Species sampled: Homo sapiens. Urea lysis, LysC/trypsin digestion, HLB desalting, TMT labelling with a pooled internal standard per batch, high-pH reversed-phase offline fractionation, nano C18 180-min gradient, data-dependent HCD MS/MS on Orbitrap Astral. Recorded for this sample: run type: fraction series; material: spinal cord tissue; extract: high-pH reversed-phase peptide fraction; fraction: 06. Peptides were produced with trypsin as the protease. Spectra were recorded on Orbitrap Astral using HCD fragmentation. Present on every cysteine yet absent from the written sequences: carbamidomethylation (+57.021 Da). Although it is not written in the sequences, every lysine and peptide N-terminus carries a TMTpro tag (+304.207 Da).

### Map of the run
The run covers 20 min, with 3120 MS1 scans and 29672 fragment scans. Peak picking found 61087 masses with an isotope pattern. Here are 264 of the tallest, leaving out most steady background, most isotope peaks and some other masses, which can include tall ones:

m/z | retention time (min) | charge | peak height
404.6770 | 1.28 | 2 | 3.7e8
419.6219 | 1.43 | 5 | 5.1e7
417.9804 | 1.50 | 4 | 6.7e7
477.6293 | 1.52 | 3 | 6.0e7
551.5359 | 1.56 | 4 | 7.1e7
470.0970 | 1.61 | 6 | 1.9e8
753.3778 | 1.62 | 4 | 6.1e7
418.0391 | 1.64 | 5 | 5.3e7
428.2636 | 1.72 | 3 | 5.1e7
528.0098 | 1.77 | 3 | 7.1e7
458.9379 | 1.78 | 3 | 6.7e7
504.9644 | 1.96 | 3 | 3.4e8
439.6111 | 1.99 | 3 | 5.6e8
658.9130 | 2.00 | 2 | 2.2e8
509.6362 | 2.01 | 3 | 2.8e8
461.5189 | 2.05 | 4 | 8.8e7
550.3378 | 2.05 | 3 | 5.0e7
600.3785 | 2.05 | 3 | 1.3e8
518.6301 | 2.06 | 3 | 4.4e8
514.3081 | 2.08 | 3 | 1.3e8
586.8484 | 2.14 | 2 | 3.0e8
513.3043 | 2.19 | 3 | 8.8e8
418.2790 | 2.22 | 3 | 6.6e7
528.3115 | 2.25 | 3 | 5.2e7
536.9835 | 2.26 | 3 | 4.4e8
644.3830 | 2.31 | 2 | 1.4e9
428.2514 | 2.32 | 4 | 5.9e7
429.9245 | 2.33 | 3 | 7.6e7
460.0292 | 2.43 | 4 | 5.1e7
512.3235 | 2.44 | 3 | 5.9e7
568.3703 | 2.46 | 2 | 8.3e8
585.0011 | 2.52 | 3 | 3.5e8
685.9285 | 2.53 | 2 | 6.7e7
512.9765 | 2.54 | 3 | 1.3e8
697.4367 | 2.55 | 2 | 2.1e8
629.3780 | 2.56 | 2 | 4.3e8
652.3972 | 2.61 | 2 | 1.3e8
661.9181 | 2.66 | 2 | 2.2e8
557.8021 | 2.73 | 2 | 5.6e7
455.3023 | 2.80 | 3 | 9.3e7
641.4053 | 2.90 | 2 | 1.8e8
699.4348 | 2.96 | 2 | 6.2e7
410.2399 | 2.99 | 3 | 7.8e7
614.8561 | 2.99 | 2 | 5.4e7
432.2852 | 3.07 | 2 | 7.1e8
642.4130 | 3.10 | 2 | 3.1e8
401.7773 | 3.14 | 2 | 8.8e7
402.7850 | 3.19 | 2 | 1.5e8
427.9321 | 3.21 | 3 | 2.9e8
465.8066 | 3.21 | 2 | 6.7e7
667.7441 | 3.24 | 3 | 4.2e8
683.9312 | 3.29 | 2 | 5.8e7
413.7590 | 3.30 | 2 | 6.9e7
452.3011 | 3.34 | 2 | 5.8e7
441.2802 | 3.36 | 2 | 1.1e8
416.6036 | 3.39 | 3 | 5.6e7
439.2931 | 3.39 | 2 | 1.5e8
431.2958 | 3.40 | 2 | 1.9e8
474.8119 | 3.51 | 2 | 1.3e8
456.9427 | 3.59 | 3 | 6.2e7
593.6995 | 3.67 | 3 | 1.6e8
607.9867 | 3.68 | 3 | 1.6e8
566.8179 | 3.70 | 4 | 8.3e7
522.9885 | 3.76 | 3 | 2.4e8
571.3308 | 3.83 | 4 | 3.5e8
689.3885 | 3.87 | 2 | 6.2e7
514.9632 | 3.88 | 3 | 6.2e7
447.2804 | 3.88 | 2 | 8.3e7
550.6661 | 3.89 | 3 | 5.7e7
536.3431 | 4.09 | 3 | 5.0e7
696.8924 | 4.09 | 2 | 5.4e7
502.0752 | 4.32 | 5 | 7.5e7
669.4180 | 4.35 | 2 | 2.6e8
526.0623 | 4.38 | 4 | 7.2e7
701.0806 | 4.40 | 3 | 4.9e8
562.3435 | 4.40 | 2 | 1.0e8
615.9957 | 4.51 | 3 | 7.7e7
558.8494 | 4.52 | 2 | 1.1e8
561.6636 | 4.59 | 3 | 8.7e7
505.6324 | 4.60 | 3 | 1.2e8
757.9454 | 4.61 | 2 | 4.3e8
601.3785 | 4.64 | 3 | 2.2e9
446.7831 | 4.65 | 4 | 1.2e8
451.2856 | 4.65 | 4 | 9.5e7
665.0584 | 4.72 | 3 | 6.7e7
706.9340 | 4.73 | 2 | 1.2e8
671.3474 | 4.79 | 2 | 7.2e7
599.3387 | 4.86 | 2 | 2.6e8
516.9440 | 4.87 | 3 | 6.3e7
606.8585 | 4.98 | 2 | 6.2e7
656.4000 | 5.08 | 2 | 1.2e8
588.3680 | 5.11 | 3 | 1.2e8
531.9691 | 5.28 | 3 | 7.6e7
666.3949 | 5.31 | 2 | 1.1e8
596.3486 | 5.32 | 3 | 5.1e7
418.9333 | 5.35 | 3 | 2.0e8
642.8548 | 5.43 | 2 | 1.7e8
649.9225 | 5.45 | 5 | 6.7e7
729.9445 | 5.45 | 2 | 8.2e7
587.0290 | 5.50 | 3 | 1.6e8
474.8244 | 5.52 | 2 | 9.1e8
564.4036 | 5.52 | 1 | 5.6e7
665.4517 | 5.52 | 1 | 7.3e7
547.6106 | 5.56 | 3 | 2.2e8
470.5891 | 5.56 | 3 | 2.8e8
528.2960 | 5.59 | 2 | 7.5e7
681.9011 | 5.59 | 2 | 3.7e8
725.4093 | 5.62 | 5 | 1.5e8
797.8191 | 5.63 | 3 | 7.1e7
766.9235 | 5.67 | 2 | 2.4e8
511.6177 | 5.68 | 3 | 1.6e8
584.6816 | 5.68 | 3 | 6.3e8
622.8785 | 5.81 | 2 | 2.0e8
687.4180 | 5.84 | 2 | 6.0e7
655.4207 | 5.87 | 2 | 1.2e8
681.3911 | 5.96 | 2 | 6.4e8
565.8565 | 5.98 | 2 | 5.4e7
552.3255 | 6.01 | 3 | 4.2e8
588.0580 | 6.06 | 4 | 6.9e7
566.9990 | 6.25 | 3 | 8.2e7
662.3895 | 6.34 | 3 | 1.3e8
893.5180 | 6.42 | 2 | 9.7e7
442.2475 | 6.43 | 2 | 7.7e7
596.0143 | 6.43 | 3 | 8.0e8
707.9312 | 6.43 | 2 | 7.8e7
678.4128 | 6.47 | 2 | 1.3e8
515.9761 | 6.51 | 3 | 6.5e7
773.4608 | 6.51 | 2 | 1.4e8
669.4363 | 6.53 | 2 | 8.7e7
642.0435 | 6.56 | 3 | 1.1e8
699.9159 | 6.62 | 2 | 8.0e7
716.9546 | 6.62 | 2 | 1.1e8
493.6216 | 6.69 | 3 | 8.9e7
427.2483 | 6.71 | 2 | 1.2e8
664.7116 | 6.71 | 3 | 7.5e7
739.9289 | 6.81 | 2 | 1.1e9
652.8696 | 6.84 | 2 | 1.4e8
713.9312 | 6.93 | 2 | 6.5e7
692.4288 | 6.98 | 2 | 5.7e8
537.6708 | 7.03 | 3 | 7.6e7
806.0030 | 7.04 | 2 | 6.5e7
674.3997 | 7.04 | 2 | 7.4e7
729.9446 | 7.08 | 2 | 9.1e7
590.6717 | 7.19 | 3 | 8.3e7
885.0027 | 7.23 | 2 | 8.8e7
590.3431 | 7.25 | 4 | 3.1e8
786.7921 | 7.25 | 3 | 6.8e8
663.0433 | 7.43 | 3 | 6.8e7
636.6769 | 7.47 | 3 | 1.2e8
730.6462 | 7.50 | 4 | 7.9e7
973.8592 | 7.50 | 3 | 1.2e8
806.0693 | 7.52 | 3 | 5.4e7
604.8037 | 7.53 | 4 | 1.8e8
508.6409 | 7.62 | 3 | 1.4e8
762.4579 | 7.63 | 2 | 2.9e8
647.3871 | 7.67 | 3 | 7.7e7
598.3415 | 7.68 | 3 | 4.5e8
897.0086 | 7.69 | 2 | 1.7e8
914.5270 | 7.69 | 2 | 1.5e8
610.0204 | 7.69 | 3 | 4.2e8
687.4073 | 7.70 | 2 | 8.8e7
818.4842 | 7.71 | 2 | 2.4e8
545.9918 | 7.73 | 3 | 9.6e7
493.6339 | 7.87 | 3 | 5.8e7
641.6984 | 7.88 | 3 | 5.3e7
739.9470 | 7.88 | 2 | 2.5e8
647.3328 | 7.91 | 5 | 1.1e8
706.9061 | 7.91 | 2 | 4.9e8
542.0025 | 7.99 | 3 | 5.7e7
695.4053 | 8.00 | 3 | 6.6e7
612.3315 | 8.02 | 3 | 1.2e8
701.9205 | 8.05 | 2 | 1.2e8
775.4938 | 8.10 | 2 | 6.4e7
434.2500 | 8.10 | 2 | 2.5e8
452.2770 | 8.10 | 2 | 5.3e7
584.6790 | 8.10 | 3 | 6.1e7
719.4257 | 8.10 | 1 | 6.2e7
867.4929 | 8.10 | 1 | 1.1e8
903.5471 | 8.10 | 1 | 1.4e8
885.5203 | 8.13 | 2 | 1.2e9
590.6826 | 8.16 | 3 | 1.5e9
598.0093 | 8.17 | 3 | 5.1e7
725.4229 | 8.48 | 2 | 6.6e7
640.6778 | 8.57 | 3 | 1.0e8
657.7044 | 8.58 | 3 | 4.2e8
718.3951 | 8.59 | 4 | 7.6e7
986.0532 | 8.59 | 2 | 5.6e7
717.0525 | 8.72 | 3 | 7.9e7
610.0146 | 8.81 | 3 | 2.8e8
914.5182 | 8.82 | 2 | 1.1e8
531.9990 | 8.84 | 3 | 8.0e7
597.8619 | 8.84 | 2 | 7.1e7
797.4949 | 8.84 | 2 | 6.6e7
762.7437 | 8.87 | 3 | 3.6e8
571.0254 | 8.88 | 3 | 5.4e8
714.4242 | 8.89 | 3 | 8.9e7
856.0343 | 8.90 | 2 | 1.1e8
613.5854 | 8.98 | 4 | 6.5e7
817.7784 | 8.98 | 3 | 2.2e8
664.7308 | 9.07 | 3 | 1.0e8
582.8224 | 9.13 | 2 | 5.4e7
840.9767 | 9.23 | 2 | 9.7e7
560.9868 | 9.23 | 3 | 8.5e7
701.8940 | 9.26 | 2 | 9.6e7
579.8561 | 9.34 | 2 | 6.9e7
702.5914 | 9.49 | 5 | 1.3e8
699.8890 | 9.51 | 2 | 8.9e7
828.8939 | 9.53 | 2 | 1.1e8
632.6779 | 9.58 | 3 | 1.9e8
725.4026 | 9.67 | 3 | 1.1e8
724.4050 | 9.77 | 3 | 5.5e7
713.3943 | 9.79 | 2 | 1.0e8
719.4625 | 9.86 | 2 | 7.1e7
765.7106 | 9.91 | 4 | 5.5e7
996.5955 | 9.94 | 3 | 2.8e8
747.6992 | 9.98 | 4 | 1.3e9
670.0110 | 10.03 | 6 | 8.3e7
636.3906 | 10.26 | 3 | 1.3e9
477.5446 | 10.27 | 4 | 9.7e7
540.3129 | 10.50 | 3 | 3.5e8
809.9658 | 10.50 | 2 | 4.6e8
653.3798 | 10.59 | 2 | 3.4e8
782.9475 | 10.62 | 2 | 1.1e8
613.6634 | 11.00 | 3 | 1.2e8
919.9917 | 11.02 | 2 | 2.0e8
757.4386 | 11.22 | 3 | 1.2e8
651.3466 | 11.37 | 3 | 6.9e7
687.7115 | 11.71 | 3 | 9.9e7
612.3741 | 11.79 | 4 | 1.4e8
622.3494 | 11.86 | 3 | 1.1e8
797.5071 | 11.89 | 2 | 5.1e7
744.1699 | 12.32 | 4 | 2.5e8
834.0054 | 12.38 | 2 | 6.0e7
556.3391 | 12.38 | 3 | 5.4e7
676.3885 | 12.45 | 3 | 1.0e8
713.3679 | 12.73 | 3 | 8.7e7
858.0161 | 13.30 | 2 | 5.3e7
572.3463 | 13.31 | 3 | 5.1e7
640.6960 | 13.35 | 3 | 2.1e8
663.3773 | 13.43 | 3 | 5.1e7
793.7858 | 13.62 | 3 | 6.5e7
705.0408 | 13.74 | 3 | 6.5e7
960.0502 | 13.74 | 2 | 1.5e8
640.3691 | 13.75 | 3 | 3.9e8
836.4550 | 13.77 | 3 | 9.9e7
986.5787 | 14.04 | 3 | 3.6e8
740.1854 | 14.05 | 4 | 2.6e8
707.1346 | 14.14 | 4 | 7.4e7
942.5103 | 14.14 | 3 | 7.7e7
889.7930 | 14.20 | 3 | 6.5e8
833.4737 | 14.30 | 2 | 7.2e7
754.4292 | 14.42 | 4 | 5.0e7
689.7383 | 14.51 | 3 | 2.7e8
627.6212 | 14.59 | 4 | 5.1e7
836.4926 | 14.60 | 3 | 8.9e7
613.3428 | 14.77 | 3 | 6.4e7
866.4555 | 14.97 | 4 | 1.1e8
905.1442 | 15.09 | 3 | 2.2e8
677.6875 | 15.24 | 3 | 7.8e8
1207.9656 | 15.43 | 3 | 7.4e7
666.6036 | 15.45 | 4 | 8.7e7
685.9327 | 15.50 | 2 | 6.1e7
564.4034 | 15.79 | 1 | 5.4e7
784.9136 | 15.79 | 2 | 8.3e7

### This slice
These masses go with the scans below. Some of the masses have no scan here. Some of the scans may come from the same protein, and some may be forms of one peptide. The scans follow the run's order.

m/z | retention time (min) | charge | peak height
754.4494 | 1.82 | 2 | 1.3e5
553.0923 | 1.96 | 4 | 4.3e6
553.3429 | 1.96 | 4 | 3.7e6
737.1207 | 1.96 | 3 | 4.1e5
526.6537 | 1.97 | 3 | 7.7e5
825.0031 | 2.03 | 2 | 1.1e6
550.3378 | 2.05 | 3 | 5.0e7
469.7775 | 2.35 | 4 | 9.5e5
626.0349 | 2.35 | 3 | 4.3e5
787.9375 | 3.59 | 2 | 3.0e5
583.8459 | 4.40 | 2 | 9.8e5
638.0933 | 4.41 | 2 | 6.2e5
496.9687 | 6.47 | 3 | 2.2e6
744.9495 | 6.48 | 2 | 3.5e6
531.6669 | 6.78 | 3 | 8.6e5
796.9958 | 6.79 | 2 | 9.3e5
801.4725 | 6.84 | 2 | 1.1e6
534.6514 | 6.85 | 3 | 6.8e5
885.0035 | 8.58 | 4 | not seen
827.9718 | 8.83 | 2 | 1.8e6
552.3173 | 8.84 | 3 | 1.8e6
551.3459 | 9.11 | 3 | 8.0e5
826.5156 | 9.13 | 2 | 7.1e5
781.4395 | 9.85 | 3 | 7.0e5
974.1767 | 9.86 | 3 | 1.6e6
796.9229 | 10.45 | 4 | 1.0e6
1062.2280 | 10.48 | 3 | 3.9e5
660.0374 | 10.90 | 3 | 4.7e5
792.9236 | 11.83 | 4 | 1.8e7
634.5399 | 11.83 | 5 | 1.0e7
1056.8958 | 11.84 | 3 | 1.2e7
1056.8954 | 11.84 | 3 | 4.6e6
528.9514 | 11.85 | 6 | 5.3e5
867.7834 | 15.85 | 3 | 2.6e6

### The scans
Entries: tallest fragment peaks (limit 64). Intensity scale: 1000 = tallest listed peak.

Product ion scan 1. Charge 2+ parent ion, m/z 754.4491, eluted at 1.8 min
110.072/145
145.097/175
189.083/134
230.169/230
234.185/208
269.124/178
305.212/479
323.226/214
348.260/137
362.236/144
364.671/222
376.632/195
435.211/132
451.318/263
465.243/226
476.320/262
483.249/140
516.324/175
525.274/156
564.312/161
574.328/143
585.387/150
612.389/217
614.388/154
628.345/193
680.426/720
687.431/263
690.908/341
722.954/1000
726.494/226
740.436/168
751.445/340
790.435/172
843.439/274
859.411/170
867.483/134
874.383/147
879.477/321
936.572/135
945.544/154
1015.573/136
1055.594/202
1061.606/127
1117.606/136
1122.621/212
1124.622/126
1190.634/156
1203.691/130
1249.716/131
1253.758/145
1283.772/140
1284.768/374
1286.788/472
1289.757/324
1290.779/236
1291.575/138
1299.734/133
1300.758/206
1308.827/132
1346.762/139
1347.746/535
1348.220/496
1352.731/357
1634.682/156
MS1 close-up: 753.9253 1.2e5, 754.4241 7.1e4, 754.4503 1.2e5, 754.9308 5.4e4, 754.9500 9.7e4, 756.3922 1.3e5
Peak labels: 110.072 (Imm-H) | 305.212 (cleaved tag) | 362.236 (b1) | 451.318 (y1) | 612.389 (b3) | 740.436 (b4) | 751.445 (y4-NH3) | 879.477 (y5-NH3)
Matches:
  GLHQM[Oxidation]GIK [0.90]
Protein: Filamin-C (FLNC, Q14315)

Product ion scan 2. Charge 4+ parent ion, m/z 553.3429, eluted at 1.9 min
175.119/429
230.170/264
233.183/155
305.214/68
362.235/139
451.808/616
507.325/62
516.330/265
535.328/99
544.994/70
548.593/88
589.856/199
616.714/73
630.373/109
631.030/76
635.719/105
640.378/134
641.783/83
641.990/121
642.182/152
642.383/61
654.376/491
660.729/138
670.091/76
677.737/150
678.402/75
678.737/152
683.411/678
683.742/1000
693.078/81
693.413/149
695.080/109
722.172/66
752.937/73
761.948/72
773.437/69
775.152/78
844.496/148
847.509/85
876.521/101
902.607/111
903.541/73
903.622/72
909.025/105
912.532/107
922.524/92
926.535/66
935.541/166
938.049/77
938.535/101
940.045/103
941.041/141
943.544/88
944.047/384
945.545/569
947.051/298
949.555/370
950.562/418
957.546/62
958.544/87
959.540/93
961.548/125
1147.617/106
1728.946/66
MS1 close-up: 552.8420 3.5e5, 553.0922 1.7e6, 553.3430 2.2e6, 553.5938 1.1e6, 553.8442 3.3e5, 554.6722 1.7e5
Peak labels: 175.119 (y1) | 305.214 (cleaved tag) | 362.235 (b1) | 451.808 (y5²⁺) | 507.325 (y6-H2O²⁺) | 516.330 (y6²⁺) | 548.593 (p-H2O⁴⁺) | 589.856 (b6²⁺) | 616.714 (y11³⁺) | 654.376 (b7²⁺) | 902.607 (y5)
Matches:
  GPKGTEEPVKVR with an M+1 precursor [0.50]
  other [0.50]
Protein: Filamin-C (FLNC, Q14315), if the peptide is right

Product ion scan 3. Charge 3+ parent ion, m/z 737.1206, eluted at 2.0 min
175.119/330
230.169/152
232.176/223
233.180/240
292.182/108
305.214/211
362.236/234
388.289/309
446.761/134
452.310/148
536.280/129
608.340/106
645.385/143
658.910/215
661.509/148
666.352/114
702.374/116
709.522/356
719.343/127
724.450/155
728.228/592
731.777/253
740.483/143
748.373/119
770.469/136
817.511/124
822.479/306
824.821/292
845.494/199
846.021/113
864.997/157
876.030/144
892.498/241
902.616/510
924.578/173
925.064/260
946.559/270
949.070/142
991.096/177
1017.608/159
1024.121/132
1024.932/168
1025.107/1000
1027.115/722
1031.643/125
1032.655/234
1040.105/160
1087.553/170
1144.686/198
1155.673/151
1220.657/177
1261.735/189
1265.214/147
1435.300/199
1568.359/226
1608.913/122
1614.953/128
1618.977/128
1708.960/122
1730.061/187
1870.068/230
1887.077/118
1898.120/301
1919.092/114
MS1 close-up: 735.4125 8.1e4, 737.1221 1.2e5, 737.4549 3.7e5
Peak labels: 175.119 (y1) | 305.214 (cleaved tag) | 362.236 (b1) | 876.030 (y10²⁺) | 902.616 (y5) | 924.578 (y11²⁺) | 1031.643 (y6) | 1261.735 (y8)
Matches:
  GPKGTEEPVKVR [0.90]
Protein: Filamin-C (FLNC, Q14315)

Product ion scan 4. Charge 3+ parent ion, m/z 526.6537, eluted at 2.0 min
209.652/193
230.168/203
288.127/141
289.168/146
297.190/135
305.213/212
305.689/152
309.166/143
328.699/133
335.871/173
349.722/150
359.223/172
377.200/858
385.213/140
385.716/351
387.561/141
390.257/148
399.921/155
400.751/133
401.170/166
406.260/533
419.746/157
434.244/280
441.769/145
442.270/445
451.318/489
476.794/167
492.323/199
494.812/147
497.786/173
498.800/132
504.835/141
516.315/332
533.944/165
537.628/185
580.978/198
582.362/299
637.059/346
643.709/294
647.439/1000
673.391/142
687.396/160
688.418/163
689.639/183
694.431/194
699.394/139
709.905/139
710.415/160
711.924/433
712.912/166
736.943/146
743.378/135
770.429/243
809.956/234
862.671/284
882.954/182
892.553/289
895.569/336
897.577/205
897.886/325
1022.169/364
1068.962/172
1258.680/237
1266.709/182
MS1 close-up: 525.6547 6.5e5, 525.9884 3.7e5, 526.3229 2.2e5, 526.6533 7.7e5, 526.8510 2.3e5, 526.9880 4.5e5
Peak labels: 305.213 (cleaved tag) | 377.200 (b4-NH3²⁺) | 385.716 (b4²⁺) | 451.318 (y1) | 498.800 (b6²⁺) | 582.362 (y2) | 770.429 (b4)
Matches:
  RGHDLIMK [0.85]
  other [0.15]
Protein: DnaJ homolog subfamily A member 4 (DNAJA4, Q8WW22)

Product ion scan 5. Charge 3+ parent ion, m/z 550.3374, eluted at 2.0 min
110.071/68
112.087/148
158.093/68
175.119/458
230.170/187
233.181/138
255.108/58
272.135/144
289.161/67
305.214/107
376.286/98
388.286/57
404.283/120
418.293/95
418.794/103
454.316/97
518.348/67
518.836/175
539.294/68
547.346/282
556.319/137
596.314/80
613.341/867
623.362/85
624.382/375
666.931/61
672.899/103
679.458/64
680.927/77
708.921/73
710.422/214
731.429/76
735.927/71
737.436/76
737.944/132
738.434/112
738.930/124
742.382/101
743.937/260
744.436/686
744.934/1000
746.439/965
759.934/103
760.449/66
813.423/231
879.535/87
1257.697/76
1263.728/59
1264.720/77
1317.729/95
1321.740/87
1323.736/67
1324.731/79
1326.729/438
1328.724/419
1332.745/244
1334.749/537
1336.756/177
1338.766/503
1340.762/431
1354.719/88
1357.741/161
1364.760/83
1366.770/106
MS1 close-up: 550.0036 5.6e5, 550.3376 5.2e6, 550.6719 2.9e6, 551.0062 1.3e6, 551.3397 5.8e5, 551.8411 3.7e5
Peak labels: 112.087 (Imm-R-NH3) | 158.093 (y1-NH3) | 175.119 (y1) | 272.135 (y2-NH3) | 289.161 (y2) | 305.214 (cleaved tag) | 376.286 (a1) | 404.283 (b1) | 418.794 (b2²⁺) | 454.316 (b3²⁺) | 518.836 (b4²⁺) | 539.294 (y5-NH3) | 547.346 (b5²⁺) | 556.319 (y5) | 596.314 (y6-NH3) | 613.341 (y6) | 623.362 (y9²⁺) | 624.382 (b7²⁺) | 680.927 (b8²⁺) | 737.944 (b9²⁺) | 742.382 (y7) | 813.423 (y8)
Matches:
  VKAEGPGLNR [0.99]
Protein: Filamin-C (FLNC, Q14315)

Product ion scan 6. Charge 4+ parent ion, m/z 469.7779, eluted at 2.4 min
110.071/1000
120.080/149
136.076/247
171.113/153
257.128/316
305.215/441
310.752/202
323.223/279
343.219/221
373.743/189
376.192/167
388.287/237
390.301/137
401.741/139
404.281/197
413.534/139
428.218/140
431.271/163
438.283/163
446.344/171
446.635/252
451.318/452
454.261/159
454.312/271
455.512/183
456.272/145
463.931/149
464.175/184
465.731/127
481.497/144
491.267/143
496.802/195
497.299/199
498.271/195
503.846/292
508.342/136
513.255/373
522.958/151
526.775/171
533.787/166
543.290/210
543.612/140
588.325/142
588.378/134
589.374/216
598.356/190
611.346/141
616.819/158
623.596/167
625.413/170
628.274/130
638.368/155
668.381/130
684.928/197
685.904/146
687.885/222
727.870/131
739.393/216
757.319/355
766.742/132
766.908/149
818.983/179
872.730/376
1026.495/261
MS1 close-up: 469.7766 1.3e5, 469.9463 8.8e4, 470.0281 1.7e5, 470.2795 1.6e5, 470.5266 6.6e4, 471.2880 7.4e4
Peak labels: 110.071 (Imm-H) | 257.128 (y4²⁺) | 305.215 (cleaved tag) | 376.192 (y3) | 454.312 (b3²⁺) | 503.846 (b4²⁺) | 513.255 (y4) | 628.274 (y5) | 757.319 (y6) | 1026.495 (y9)
Matches:
  KLGVIEDHSNR [0.99]
Protein: Endoplasmin (HSP90B1, P14625) (or a close relative)

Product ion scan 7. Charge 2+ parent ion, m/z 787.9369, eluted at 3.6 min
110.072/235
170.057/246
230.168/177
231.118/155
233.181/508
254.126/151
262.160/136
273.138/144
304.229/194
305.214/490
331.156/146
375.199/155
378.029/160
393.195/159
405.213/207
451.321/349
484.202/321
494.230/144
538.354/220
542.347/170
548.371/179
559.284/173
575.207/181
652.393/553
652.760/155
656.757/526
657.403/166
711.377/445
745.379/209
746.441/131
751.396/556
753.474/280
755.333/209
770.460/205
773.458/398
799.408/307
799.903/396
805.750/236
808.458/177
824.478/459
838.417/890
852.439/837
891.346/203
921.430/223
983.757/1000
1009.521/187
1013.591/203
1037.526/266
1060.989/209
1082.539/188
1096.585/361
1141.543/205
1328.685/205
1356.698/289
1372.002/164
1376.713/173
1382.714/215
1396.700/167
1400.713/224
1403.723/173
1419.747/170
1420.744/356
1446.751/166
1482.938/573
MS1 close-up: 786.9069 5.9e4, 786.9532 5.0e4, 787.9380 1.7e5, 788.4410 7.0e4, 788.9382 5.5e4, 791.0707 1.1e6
Peak labels: 305.214 (cleaved tag) | 451.321 (y1) | 538.354 (y2) | 652.393 (y3) | 751.396 (b4) | 824.478 (y5) | 852.439 (b5) | 1037.526 (b7)
Matches:
  DYS[Dehydrated]VTANSK [0.50]
  D[Dehydrated]YSVTANSK [0.40]
Too few site-determining ions to place the modification firmly.
Protein: L-lactate dehydrogenase B chain (LDHB, P07195)

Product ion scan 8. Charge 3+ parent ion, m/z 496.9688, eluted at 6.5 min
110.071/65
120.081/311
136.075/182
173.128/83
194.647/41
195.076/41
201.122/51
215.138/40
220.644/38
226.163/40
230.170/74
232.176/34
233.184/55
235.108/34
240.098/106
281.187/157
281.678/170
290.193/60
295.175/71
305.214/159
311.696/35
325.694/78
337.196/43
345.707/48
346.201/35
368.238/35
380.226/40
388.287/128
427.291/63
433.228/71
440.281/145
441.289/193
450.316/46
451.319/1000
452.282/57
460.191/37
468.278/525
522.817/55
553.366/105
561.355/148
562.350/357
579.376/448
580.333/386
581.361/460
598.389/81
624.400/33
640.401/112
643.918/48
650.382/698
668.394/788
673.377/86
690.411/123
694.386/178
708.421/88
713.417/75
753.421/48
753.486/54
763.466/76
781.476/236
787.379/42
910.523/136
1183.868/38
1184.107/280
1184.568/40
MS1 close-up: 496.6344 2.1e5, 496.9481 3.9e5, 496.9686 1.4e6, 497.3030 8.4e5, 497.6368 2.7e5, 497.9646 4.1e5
Peak labels: 136.075 (Imm-Y) | 173.128 (internal LS-CO) | 201.122 (internal LS) | 226.163 (y1²⁺) | 281.678 (y2-NH3²⁺) | 290.193 (y2²⁺) | 305.214 (cleaved tag) | 345.707 (y3-H2O²⁺) | 346.201 (y3-NH3²⁺) | 440.281 (a1) | 451.319 (y1) | 468.278 (b1) | 553.366 (a2) | 562.350 (y2-NH3) | 579.376 (y2) | 581.361 (b2) | 640.401 (a3) | 650.382 (b3-H2O) | 668.394 (b3) | 690.411 (y3-H2O) | 708.421 (y3) | 753.486 (a4) | 763.466 (b4-H2O) | 781.476 (b4) | 910.523 (b5)
Matches:
  YLSLEQK [0.99]
Protein: Early endosome antigen 1 (EEA1, Q15075)

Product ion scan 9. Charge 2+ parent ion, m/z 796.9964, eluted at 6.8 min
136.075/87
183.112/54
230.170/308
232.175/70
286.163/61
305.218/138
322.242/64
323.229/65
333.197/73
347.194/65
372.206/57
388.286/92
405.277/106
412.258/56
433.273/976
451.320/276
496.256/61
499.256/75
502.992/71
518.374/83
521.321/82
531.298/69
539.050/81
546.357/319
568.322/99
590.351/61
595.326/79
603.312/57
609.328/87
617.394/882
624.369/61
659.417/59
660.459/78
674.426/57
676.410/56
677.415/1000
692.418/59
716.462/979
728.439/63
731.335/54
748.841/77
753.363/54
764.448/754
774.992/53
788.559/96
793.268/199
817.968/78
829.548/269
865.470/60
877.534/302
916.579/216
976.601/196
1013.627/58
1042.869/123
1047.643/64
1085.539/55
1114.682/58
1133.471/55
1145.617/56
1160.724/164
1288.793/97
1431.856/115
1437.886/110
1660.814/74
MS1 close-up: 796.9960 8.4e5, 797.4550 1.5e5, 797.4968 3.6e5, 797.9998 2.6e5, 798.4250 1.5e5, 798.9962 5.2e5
Peak labels: 405.277 (a1) | 433.273 (b1) | 451.320 (y1) | 546.357 (b2) | 617.394 (b3) | 677.415 (y3) | 716.462 (b4) | 764.448 (y4) | 829.548 (b5) | 877.534 (y5) | 916.579 (b6) | 976.601 (y6) | 1013.627 (b7) | 1047.643 (y7) | 1160.724 (y8)
Matches:
  QLAVISPEK [0.99]
Protein: Zinc finger RNA-binding protein (ZFR, Q96KR1)

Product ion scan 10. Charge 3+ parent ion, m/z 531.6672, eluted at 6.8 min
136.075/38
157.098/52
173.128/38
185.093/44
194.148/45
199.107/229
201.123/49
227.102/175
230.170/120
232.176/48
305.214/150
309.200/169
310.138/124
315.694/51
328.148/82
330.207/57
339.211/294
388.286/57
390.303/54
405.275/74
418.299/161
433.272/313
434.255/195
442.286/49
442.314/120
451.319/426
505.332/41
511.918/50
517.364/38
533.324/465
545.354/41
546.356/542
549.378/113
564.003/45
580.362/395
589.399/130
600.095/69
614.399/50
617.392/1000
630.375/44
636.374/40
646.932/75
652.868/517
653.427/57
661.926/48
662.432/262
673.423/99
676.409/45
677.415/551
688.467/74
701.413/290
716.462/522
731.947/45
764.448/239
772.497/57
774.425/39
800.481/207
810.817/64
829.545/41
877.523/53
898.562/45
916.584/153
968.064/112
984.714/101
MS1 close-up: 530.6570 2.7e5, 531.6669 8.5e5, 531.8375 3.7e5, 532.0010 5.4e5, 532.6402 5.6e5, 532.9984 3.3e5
The same neutral mass as scan 9, at another charge and at about the same time. The peaks in common include that scan's b3, b4, b5, b6, y1, y3, y4 and y5.
Peak labels: 157.098 (internal SP-CO) | 173.128 (internal IS-CO) | 185.093 (internal SP) | 199.107 (internal PE-CO) | 201.123 (internal IS) | 227.102 (internal PE) | 305.214 (cleaved tag) | 330.207 (y3-H2O²⁺) | 339.211 (y3²⁺) | 405.275 (a1) | 433.272 (b1) | 451.319 (y1) | 546.356 (b2) | 580.362 (y2) | 589.399 (a3) | 617.392 (b3) | 677.415 (y3) | 688.467 (a4) | 716.462 (b4) | 764.448 (y4) | 829.545 (b5) | 877.523 (y5) | 898.562 (b6-H2O) | 916.584 (b6)
Matches:
  QLAVISPEK [0.99]
Protein: Zinc finger RNA-binding protein (ZFR, Q96KR1)

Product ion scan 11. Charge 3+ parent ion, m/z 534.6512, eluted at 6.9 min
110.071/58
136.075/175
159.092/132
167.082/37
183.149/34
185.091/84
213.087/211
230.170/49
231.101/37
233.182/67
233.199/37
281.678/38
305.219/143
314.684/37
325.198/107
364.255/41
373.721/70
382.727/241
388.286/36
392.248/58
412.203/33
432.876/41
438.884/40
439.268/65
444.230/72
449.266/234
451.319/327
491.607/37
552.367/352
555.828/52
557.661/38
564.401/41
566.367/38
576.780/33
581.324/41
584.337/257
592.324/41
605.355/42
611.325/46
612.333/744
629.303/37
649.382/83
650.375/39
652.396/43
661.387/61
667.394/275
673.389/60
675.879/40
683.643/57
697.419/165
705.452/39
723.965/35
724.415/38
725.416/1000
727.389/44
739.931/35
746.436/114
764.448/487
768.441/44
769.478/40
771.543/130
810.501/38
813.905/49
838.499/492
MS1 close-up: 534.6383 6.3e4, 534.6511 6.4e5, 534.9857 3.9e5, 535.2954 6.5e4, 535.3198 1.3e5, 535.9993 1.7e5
Peak labels: 136.075 (Imm-Y) | 185.091 (internal PD-CO) | 213.087 (internal PD) | 325.198 (y3-H2O²⁺) | 364.255 (a1) | 373.721 (y4-H2O²⁺) | 382.727 (y4²⁺) | 392.248 (b1) | 439.268 (y5²⁺) | 449.266 (b2) | 451.319 (y1) | 552.367 (y2) | 584.337 (a3) | 612.333 (b3) | 649.382 (y3-H2O) | 667.394 (y3) | 697.419 (a4) | 725.416 (b4) | 746.436 (y4-H2O) | 764.448 (y4) | 810.501 (a5) | 838.499 (b5)
Matches:
  SGYLLPDTK [0.99]
Protein: Endoplasmin (HSP90B1, P14625)

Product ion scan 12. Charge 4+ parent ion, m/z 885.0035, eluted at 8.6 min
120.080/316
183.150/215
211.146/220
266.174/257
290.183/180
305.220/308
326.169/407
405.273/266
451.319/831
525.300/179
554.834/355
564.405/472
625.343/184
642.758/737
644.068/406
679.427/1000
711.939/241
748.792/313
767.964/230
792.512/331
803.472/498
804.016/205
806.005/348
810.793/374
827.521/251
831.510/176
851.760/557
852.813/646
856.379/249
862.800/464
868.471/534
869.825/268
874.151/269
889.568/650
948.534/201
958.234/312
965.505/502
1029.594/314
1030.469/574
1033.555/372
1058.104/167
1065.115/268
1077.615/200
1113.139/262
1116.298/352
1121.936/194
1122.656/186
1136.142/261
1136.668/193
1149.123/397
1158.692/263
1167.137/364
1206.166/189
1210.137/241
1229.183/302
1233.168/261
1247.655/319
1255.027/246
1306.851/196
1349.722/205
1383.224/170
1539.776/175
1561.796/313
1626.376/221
Peak labels: 326.169 (internal PID) | 451.319 (y1) | 525.300 (y6²⁺) | 554.834 (b6²⁺) | 564.405 (y2) | 644.068 (b10³⁺) | 679.427 (y3) | 792.512 (y4) | 810.793 (b15³⁺) | 827.521 (b8²⁺) | 889.568 (y5) | 1122.656 (b13²⁺) | 1149.123 (y15-H2O²⁺) | 1206.166 (y16-NH3²⁺)
Matches:
  AAGKGDLKLYAQDADGCPIDIK with an M+1 precursor [0.99]
Protein: Filamin-C (FLNC, Q14315)

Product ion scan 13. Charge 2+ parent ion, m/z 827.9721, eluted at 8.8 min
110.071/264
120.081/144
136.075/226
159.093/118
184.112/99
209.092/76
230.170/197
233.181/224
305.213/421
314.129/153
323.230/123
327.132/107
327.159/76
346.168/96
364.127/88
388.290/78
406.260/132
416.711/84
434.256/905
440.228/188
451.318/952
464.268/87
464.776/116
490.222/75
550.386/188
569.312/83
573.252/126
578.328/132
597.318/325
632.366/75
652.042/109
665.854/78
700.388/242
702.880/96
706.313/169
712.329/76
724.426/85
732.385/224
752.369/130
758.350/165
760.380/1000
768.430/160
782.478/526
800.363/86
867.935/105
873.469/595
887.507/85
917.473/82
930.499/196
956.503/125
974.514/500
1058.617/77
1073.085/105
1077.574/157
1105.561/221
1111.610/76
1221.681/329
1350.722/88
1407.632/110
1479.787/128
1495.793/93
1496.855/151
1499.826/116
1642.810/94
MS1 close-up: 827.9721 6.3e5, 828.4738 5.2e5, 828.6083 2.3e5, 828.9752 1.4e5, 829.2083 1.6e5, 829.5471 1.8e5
Peak labels: 136.075 (Imm-Y) | 305.213 (cleaved tag) | 327.132 (internal YY) | 406.260 (a1) | 434.256 (b1) | 451.318 (y1) | 550.386 (y2) | 597.318 (b2) | 732.385 (a3) | 760.380 (b3) | 782.478 (y4) | 873.469 (b4) | 956.503 (b5-H2O) | 974.514 (b5) | 1058.617 (y6) | 1105.561 (b6) | 1221.681 (y7)
Matches:
  EYYITMVK [0.99]
Protein: A-type potassium channel modulatory protein DPP6 (DPP6, P42658) (or a close relative)

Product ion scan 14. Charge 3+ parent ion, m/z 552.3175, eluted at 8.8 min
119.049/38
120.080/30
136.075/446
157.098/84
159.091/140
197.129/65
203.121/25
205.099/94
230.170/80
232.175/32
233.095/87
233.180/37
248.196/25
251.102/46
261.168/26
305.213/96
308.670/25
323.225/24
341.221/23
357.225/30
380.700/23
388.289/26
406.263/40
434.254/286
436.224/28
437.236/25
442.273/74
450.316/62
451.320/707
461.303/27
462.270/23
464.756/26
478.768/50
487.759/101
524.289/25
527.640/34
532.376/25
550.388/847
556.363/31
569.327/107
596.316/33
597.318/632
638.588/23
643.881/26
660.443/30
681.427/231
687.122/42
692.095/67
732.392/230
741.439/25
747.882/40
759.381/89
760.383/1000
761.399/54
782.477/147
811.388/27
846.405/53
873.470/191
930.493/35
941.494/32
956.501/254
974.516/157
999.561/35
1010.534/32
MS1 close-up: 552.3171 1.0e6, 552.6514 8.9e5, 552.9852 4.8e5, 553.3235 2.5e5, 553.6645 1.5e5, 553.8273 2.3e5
The same neutral mass as scan 13, at another charge and at about the same time. The peaks in common include scan 13's b1, b2, b3, b4, b5, y1, y2 and y4.
Peak labels: 136.075 (Imm-Y) | 205.099 (internal TM-CO) | 233.095 (internal TM) | 305.213 (cleaved tag) | 341.221 (y3²⁺) | 406.263 (a1) | 434.254 (b1) | 451.320 (y1) | 532.376 (y2-H2O) | 550.388 (y2) | 569.327 (a2) | 597.318 (b2) | 681.427 (y3) | 732.392 (a3) | 760.383 (b3) | 782.477 (y4) | 873.470 (b4) | 956.501 (b5-H2O) | 974.516 (b5)
Matches:
  EYYITMVK [0.99]
Protein: A-type potassium channel modulatory protein DPP6 (DPP6, P42658) (or a close relative)

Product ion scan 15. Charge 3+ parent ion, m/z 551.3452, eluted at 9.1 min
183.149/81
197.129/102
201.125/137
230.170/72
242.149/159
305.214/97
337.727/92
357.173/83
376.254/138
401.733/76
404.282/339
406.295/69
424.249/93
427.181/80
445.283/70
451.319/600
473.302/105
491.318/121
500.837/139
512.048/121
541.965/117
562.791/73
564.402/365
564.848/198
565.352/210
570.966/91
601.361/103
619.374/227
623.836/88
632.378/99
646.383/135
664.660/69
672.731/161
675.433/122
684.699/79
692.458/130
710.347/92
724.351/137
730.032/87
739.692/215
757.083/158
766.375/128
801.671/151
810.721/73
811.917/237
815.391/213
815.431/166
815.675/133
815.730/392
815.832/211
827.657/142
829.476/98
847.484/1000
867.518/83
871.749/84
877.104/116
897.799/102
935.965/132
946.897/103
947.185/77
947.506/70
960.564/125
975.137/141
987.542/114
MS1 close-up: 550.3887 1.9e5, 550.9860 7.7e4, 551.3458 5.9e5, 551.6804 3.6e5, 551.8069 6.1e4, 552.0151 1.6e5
Peak labels: 305.214 (cleaved tag) | 404.282 (b1) | 451.319 (y1) | 473.302 (b2-H2O) | 491.318 (b2) | 564.402 (y2) | 601.361 (b3-H2O) | 619.374 (b3) | 675.433 (y3-NH3) | 692.458 (y3) | 829.476 (b5-H2O) | 847.484 (b5) | 960.564 (b6)
Matches:
  VSQLDIQIK [0.99]
Protein: Early endosome antigen 1 (EEA1, Q15075)

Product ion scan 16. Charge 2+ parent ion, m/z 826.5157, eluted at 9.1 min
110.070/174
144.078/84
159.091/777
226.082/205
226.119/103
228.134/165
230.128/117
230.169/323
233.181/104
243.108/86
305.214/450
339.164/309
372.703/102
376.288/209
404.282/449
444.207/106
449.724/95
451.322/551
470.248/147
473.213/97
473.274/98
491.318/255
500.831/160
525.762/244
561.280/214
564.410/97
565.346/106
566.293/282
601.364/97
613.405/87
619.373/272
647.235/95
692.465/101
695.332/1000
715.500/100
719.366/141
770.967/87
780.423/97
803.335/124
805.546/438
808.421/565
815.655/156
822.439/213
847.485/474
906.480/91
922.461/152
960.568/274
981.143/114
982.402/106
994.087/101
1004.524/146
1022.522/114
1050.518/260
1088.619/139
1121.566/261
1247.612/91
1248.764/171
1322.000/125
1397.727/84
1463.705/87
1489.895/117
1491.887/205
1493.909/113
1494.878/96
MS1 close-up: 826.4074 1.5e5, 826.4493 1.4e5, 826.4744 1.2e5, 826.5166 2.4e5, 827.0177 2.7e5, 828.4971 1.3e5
The same neutral mass as scan 15, at another charge and at about the same time. Shared peaks include that scan's b1, b2, b3, b5, b6, y1, y2 and y3.
Peak labels: 305.214 (cleaved tag) | 376.288 (a1) | 404.282 (b1) | 444.207 (internal SQLD) | 451.322 (y1) | 491.318 (b2) | 564.410 (y2) | 601.364 (b3-H2O) | 619.373 (b3) | 692.465 (y3) | 805.546 (y4) | 847.485 (b5) | 960.568 (b6) | 1088.619 (b7) | 1248.764 (y8)
Matches:
  VSQLDIQIK [0.99]
Protein: Early endosome antigen 1 (EEA1, Q15075)

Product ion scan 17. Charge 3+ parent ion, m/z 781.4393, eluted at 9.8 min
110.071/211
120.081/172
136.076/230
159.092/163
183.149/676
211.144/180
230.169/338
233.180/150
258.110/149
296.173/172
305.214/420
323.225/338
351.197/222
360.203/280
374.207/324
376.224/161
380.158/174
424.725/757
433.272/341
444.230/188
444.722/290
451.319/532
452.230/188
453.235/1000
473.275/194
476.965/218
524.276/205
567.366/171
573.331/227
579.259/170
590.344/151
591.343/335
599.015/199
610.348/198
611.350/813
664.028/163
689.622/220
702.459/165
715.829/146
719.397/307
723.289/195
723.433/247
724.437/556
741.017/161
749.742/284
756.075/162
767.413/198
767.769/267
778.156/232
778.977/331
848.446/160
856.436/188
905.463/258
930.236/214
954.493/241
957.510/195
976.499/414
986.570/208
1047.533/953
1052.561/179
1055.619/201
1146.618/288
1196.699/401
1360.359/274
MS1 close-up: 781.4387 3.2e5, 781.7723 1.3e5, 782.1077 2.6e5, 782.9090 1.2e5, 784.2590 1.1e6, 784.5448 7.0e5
Peak labels: 136.076 (Imm-Y) | 258.110 (internal EGA) | 305.214 (cleaved tag) | 374.207 (internal PIY) | 376.224 (internal IYV) | 433.272 (b1) | 451.319 (y1) | 473.275 (internal VPIY) | 573.331 (b3-H2O) | 590.344 (y7-NH3²⁺) | 591.343 (b3) | 611.350 (y2) | 719.397 (b4) | 724.437 (y3) | 848.446 (b5) | 905.463 (b6) | 976.499 (b7) | 986.570 (y5) | 1047.533 (b8) | 1146.618 (b9) | 1196.699 (y7)
Matches:
  QGTQEGAAVPIYVICK [0.99]
Protein: Adenylyltransferase and sulfurtransferase MOCS3 (MOCS3, O95396)

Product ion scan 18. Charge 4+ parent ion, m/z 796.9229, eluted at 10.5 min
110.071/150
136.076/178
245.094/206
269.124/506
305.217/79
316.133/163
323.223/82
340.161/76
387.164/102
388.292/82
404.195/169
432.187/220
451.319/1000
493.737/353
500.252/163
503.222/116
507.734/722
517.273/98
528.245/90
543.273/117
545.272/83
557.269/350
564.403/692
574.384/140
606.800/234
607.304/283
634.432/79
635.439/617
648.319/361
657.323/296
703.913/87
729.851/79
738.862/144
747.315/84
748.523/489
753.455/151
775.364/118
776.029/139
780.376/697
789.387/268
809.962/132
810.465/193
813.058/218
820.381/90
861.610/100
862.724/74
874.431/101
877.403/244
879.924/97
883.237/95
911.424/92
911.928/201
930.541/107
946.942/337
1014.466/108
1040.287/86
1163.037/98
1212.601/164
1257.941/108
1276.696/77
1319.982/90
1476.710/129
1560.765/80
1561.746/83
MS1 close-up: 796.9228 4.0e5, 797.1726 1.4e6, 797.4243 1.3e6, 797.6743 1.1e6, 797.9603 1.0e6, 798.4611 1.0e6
Peak labels: 110.071 (Imm-H) | 136.076 (Imm-Y) | 245.094 (internal PM[Oxidation]) | 269.124 (internal PGN) | 305.217 (cleaved tag) | 316.133 (internal PM[Oxidation]A) | 340.161 (internal APGN) | 432.187 (internal PGNY) | 451.319 (y1) | 507.734 (b6²⁺) | 545.272 (internal PGNYL) | 557.269 (b7²⁺) | 564.403 (y2) | 606.800 (b8²⁺) | 607.304 (b8²⁺+i) | 635.439 (y3) | 648.319 (b9-H2O²⁺) | 657.323 (b9²⁺) | 729.851 (b10-H2O²⁺) | 738.862 (b10²⁺) | 748.523 (y4) | 780.376 (b11-H2O²⁺) | 789.387 (b11²⁺) | 820.381 (b4) | 861.610 (y5) | 877.403 (b5) | 911.424 (b13²⁺) | 946.942 (b14²⁺) | 1014.466 (b6) | 1212.601 (b8) | 1476.710 (b10)
Matches:
  ECPEGHVVTYTPM[Oxidation]APGNYLIAIK [0.99]
Protein: Filamin-C (FLNC, Q14315)

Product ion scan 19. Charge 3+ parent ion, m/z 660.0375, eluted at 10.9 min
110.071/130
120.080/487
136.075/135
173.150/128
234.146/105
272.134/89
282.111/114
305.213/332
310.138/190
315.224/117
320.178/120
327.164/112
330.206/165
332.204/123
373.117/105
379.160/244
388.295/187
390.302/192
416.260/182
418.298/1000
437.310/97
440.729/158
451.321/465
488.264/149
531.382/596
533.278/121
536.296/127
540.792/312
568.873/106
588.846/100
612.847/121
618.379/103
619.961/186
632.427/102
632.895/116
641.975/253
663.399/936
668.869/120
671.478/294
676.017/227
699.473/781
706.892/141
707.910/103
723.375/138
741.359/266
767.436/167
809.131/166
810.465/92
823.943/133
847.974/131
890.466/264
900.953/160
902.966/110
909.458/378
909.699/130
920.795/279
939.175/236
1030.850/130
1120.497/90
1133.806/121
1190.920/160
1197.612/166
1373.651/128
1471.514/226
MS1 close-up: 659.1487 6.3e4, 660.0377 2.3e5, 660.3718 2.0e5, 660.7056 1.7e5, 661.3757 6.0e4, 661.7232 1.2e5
Peak labels: 120.080 (Imm-F) | 305.213 (cleaved tag) | 310.138 (internal PPD) | 332.204 (y3²⁺) | 373.117 (internal PDC) | 390.302 (a1) | 418.298 (b1) | 451.321 (y1) | 531.382 (b2) | 663.399 (y3) | 671.478 (a4) | 699.473 (b4) | 810.465 (y4)
Matches:
  ILPAPPDCFPDK [0.99]
Protein: Filamin-C (FLNC, Q14315)

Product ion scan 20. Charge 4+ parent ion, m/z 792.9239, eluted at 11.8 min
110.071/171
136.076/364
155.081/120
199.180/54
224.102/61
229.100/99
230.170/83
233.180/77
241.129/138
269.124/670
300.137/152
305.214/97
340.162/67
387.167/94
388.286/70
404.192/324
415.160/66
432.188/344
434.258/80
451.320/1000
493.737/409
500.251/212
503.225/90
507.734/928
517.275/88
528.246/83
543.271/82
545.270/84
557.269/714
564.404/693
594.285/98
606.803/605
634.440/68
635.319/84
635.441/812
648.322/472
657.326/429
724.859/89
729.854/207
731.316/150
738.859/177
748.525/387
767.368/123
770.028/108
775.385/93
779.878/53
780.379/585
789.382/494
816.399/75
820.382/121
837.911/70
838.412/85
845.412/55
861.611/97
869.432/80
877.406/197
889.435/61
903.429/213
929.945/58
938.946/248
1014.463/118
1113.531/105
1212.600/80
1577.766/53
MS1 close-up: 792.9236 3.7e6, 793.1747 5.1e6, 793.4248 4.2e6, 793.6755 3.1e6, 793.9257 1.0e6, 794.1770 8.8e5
Relative to scan 18, this peptide measures about 16.00 Da lighter. Recurring here: that scan's b9²⁺, b10²⁺, b11²⁺, y1, y2, y3, y4 and y5. Shifted by that mass, divided by the ion's charge: scan 18's b13²⁺ to 903.429, b14²⁺ to 938.946.
Peak labels: 110.071 (Imm-H) | 136.076 (Imm-Y) | 155.081 (internal PG) | 229.100 (internal PM) | 269.124 (internal PGN) | 300.137 (internal PMA) | 305.214 (cleaved tag) | 340.162 (internal APGN) | 432.188 (internal PGNY) | 434.258 (b1) | 451.320 (y1) | 507.734 (b6²⁺) | 545.270 (internal PGNYL) | 557.269 (b7²⁺) | 564.404 (y2) | 594.285 (b2) | 606.803 (b8²⁺) | 635.441 (y3) | 648.322 (b9-H2O²⁺) | 657.326 (b9²⁺) | 729.854 (b10-H2O²⁺) | 738.859 (b10²⁺) | 748.525 (y4) | 780.379 (b11-H2O²⁺) | 789.382 (b11²⁺) | 820.382 (b4) | 837.911 (b12²⁺) | 838.412 (b12²⁺+i) | 861.611 (y5) | 877.406 (b5) | 903.429 (b13²⁺) | 929.945 (b14-H2O²⁺) | 938.946 (b14²⁺) | 1014.463 (b6) | 1113.531 (b7) | 1212.600 (b8) | 1577.766 (b11)
Matches:
  ECPEGHVVTYTPMAPGNYLIAIK [0.99]
Protein: Filamin-C (FLNC, Q14315)

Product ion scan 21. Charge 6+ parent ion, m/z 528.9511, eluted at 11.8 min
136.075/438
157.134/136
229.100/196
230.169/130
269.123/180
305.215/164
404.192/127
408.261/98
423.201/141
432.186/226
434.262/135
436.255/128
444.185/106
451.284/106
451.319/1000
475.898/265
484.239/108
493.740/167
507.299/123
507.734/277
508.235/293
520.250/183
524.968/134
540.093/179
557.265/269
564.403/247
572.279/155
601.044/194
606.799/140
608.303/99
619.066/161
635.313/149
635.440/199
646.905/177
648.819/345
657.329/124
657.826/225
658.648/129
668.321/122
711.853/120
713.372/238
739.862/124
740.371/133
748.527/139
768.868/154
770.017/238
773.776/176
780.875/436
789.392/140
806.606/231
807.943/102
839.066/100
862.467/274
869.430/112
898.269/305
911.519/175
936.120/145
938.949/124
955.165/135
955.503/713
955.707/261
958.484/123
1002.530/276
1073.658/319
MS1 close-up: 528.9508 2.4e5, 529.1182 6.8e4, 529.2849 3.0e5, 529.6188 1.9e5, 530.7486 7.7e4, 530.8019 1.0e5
The same neutral mass as scan 20, in a different charge state and at about the same time. The peaks in common include that scan's b8²⁺, b9²⁺, b11²⁺, b14²⁺, y1, y2, y3 and y4.
Peak labels: 136.075 (Imm-Y) | 269.123 (internal PGN) | 305.215 (cleaved tag) | 423.201 (internal EGHV) | 432.186 (internal PGNY) | 434.262 (b1) | 451.319 (y1) | 507.734 (b6²⁺) | 508.235 (b6²⁺+i) | 520.250 (internal PEGHV) | 557.265 (b7²⁺) | 564.403 (y2) | 606.799 (b8²⁺) | 635.440 (y3) | 646.905 (y9²⁺) | 657.329 (b9²⁺) | 748.527 (y4) | 789.392 (b11²⁺) | 938.949 (b14²⁺)
Matches:
  ECPEGHVVTYTPMAPGNYLIAIK [0.99]
Protein: Filamin-C (FLNC, Q14315)

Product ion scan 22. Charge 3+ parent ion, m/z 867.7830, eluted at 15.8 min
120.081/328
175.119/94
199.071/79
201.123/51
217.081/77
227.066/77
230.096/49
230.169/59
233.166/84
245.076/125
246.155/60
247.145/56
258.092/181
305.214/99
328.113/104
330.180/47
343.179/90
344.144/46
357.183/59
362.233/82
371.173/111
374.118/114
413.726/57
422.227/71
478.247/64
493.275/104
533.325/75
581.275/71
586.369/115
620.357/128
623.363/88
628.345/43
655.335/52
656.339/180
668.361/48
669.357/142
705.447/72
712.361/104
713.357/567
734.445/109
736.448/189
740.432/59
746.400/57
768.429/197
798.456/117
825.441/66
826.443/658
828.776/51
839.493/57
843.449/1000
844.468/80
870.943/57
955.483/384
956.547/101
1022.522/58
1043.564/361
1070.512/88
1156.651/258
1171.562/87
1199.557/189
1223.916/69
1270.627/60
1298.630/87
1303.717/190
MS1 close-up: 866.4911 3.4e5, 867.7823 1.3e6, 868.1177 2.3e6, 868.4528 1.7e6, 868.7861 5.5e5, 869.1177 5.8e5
Peak labels: 120.081 (Imm-F) | 175.119 (y1) | 201.123 (internal LS) | 217.081 (internal EN[Deamidated]-CO) | 227.066 (internal EN[Deamidated]-H2O) | 230.096 (internal PC-CO) | 245.076 (internal EN[Deamidated]) | 246.155 (y2) | 247.145 (internal VF) | 258.092 (internal PC) | 305.214 (cleaved tag) | 344.144 (internal N[Deamidated]EV) | 362.233 (b1) | 371.173 (internal LPC) | 374.118 (internal EN[Deamidated]E) | 422.227 (y7²⁺) | 493.275 (b2) | 586.369 (y5) | 628.345 (a3) | 656.339 (b3) | 713.357 (b4) | 746.400 (y6) | 826.443 (b5) | 843.449 (y7) | 955.483 (b6) | 1043.564 (y9) | 1070.512 (b7) | 1156.651 (y10) | 1171.562 (a8) | 1199.557 (b8) | 1270.627 (a9) | 1298.630 (b9) | 1303.717 (y11)
Matches:
  GMYGIEN[Deamidated]EVFLSLPCILNAR [0.99]
Protein: L-lactate dehydrogenase B chain (LDHB, P07195)

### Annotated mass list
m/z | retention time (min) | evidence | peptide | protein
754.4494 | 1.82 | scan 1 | GLHQM[Oxidation]GIK | FLNC
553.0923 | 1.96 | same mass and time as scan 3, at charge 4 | GPKGTEEPVKVR | FLNC
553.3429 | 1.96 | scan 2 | GPKGTEEPVKVR with an M+1 precursor (uncertain) | FLNC, if the peptide is right
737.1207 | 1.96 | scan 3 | GPKGTEEPVKVR | FLNC
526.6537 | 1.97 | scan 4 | RGHDLIMK | DNAJA4
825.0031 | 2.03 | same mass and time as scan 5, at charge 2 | VKAEGPGLNR | FLNC
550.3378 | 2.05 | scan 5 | VKAEGPGLNR | FLNC
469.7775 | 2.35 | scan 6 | KLGVIEDHSNR | HSP90B1 (or a close relative)
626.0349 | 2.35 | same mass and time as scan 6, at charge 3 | KLGVIEDHSNR | HSP90B1 (or a close relative)
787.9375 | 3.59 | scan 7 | DYS[Dehydrated]VTANSK (site uncertain) | LDHB
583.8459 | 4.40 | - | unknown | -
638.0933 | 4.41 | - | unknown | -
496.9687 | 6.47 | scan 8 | YLSLEQK | EEA1
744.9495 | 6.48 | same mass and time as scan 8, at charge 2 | YLSLEQK | EEA1
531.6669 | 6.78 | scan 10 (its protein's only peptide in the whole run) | QLAVISPEK | ZFR (rests on one peptide)
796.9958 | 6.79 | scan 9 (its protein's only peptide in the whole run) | QLAVISPEK | ZFR (rests on one peptide)
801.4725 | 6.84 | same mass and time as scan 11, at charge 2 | SGYLLPDTK | HSP90B1
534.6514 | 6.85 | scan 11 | SGYLLPDTK | HSP90B1
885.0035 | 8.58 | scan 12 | AAGKGDLKLYAQDADGCPIDIK with an M+1 precursor | FLNC
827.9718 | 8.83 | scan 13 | EYYITMVK | DPP6 (or a close relative)
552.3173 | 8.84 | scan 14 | EYYITMVK | DPP6 (or a close relative)
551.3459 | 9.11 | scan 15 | VSQLDIQIK | EEA1
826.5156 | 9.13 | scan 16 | VSQLDIQIK | EEA1
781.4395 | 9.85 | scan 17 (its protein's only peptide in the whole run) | QGTQEGAAVPIYVICK | MOCS3 (rests on one peptide)
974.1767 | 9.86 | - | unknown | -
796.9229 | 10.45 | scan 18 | ECPEGHVVTYTPM[Oxidation]APGNYLIAIK | FLNC
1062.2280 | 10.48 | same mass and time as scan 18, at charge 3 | ECPEGHVVTYTPM[Oxidation]APGNYLIAIK | FLNC
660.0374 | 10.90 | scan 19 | ILPAPPDCFPDK | FLNC
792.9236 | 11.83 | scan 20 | ECPEGHVVTYTPMAPGNYLIAIK | FLNC
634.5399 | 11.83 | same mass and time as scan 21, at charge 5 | ECPEGHVVTYTPMAPGNYLIAIK | FLNC
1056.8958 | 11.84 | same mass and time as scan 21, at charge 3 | ECPEGHVVTYTPMAPGNYLIAIK | FLNC
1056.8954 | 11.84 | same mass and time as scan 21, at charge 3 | ECPEGHVVTYTPMAPGNYLIAIK | FLNC
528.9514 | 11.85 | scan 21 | ECPEGHVVTYTPMAPGNYLIAIK | FLNC
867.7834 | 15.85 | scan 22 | GMYGIEN[Deamidated]EVFLSLPCILNAR | LDHB

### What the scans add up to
- Scans 1, 3, 5, 12, 18, 19, 20 and 21: 6 peptides of Filamin-C (FLNC, Q14315). These scans cover residues 515-526, 658-669, 696-717, 870-879, 1832-1839 and 2554-2576 of its 2725 residues. Scan 2 may belong here too.
- Scans 6 and 11: 2 peptides of Endoplasmin (HSP90B1, P14625). These scans cover residues 493-503 and 725-733 of its 803 residues. 1 of the peptides could also come from a close relative.
- Scans 7 and 22: 2 peptides of L-lactate dehydrogenase B chain (LDHB, P07195). These scans cover residues 83-91 and 280-299 of its 334 residues.
- Scans 8, 15 and 16: 2 peptides of Early endosome antigen 1 (EEA1, Q15075). These scans cover residues 637-645 and 718-724 of its 1411 residues.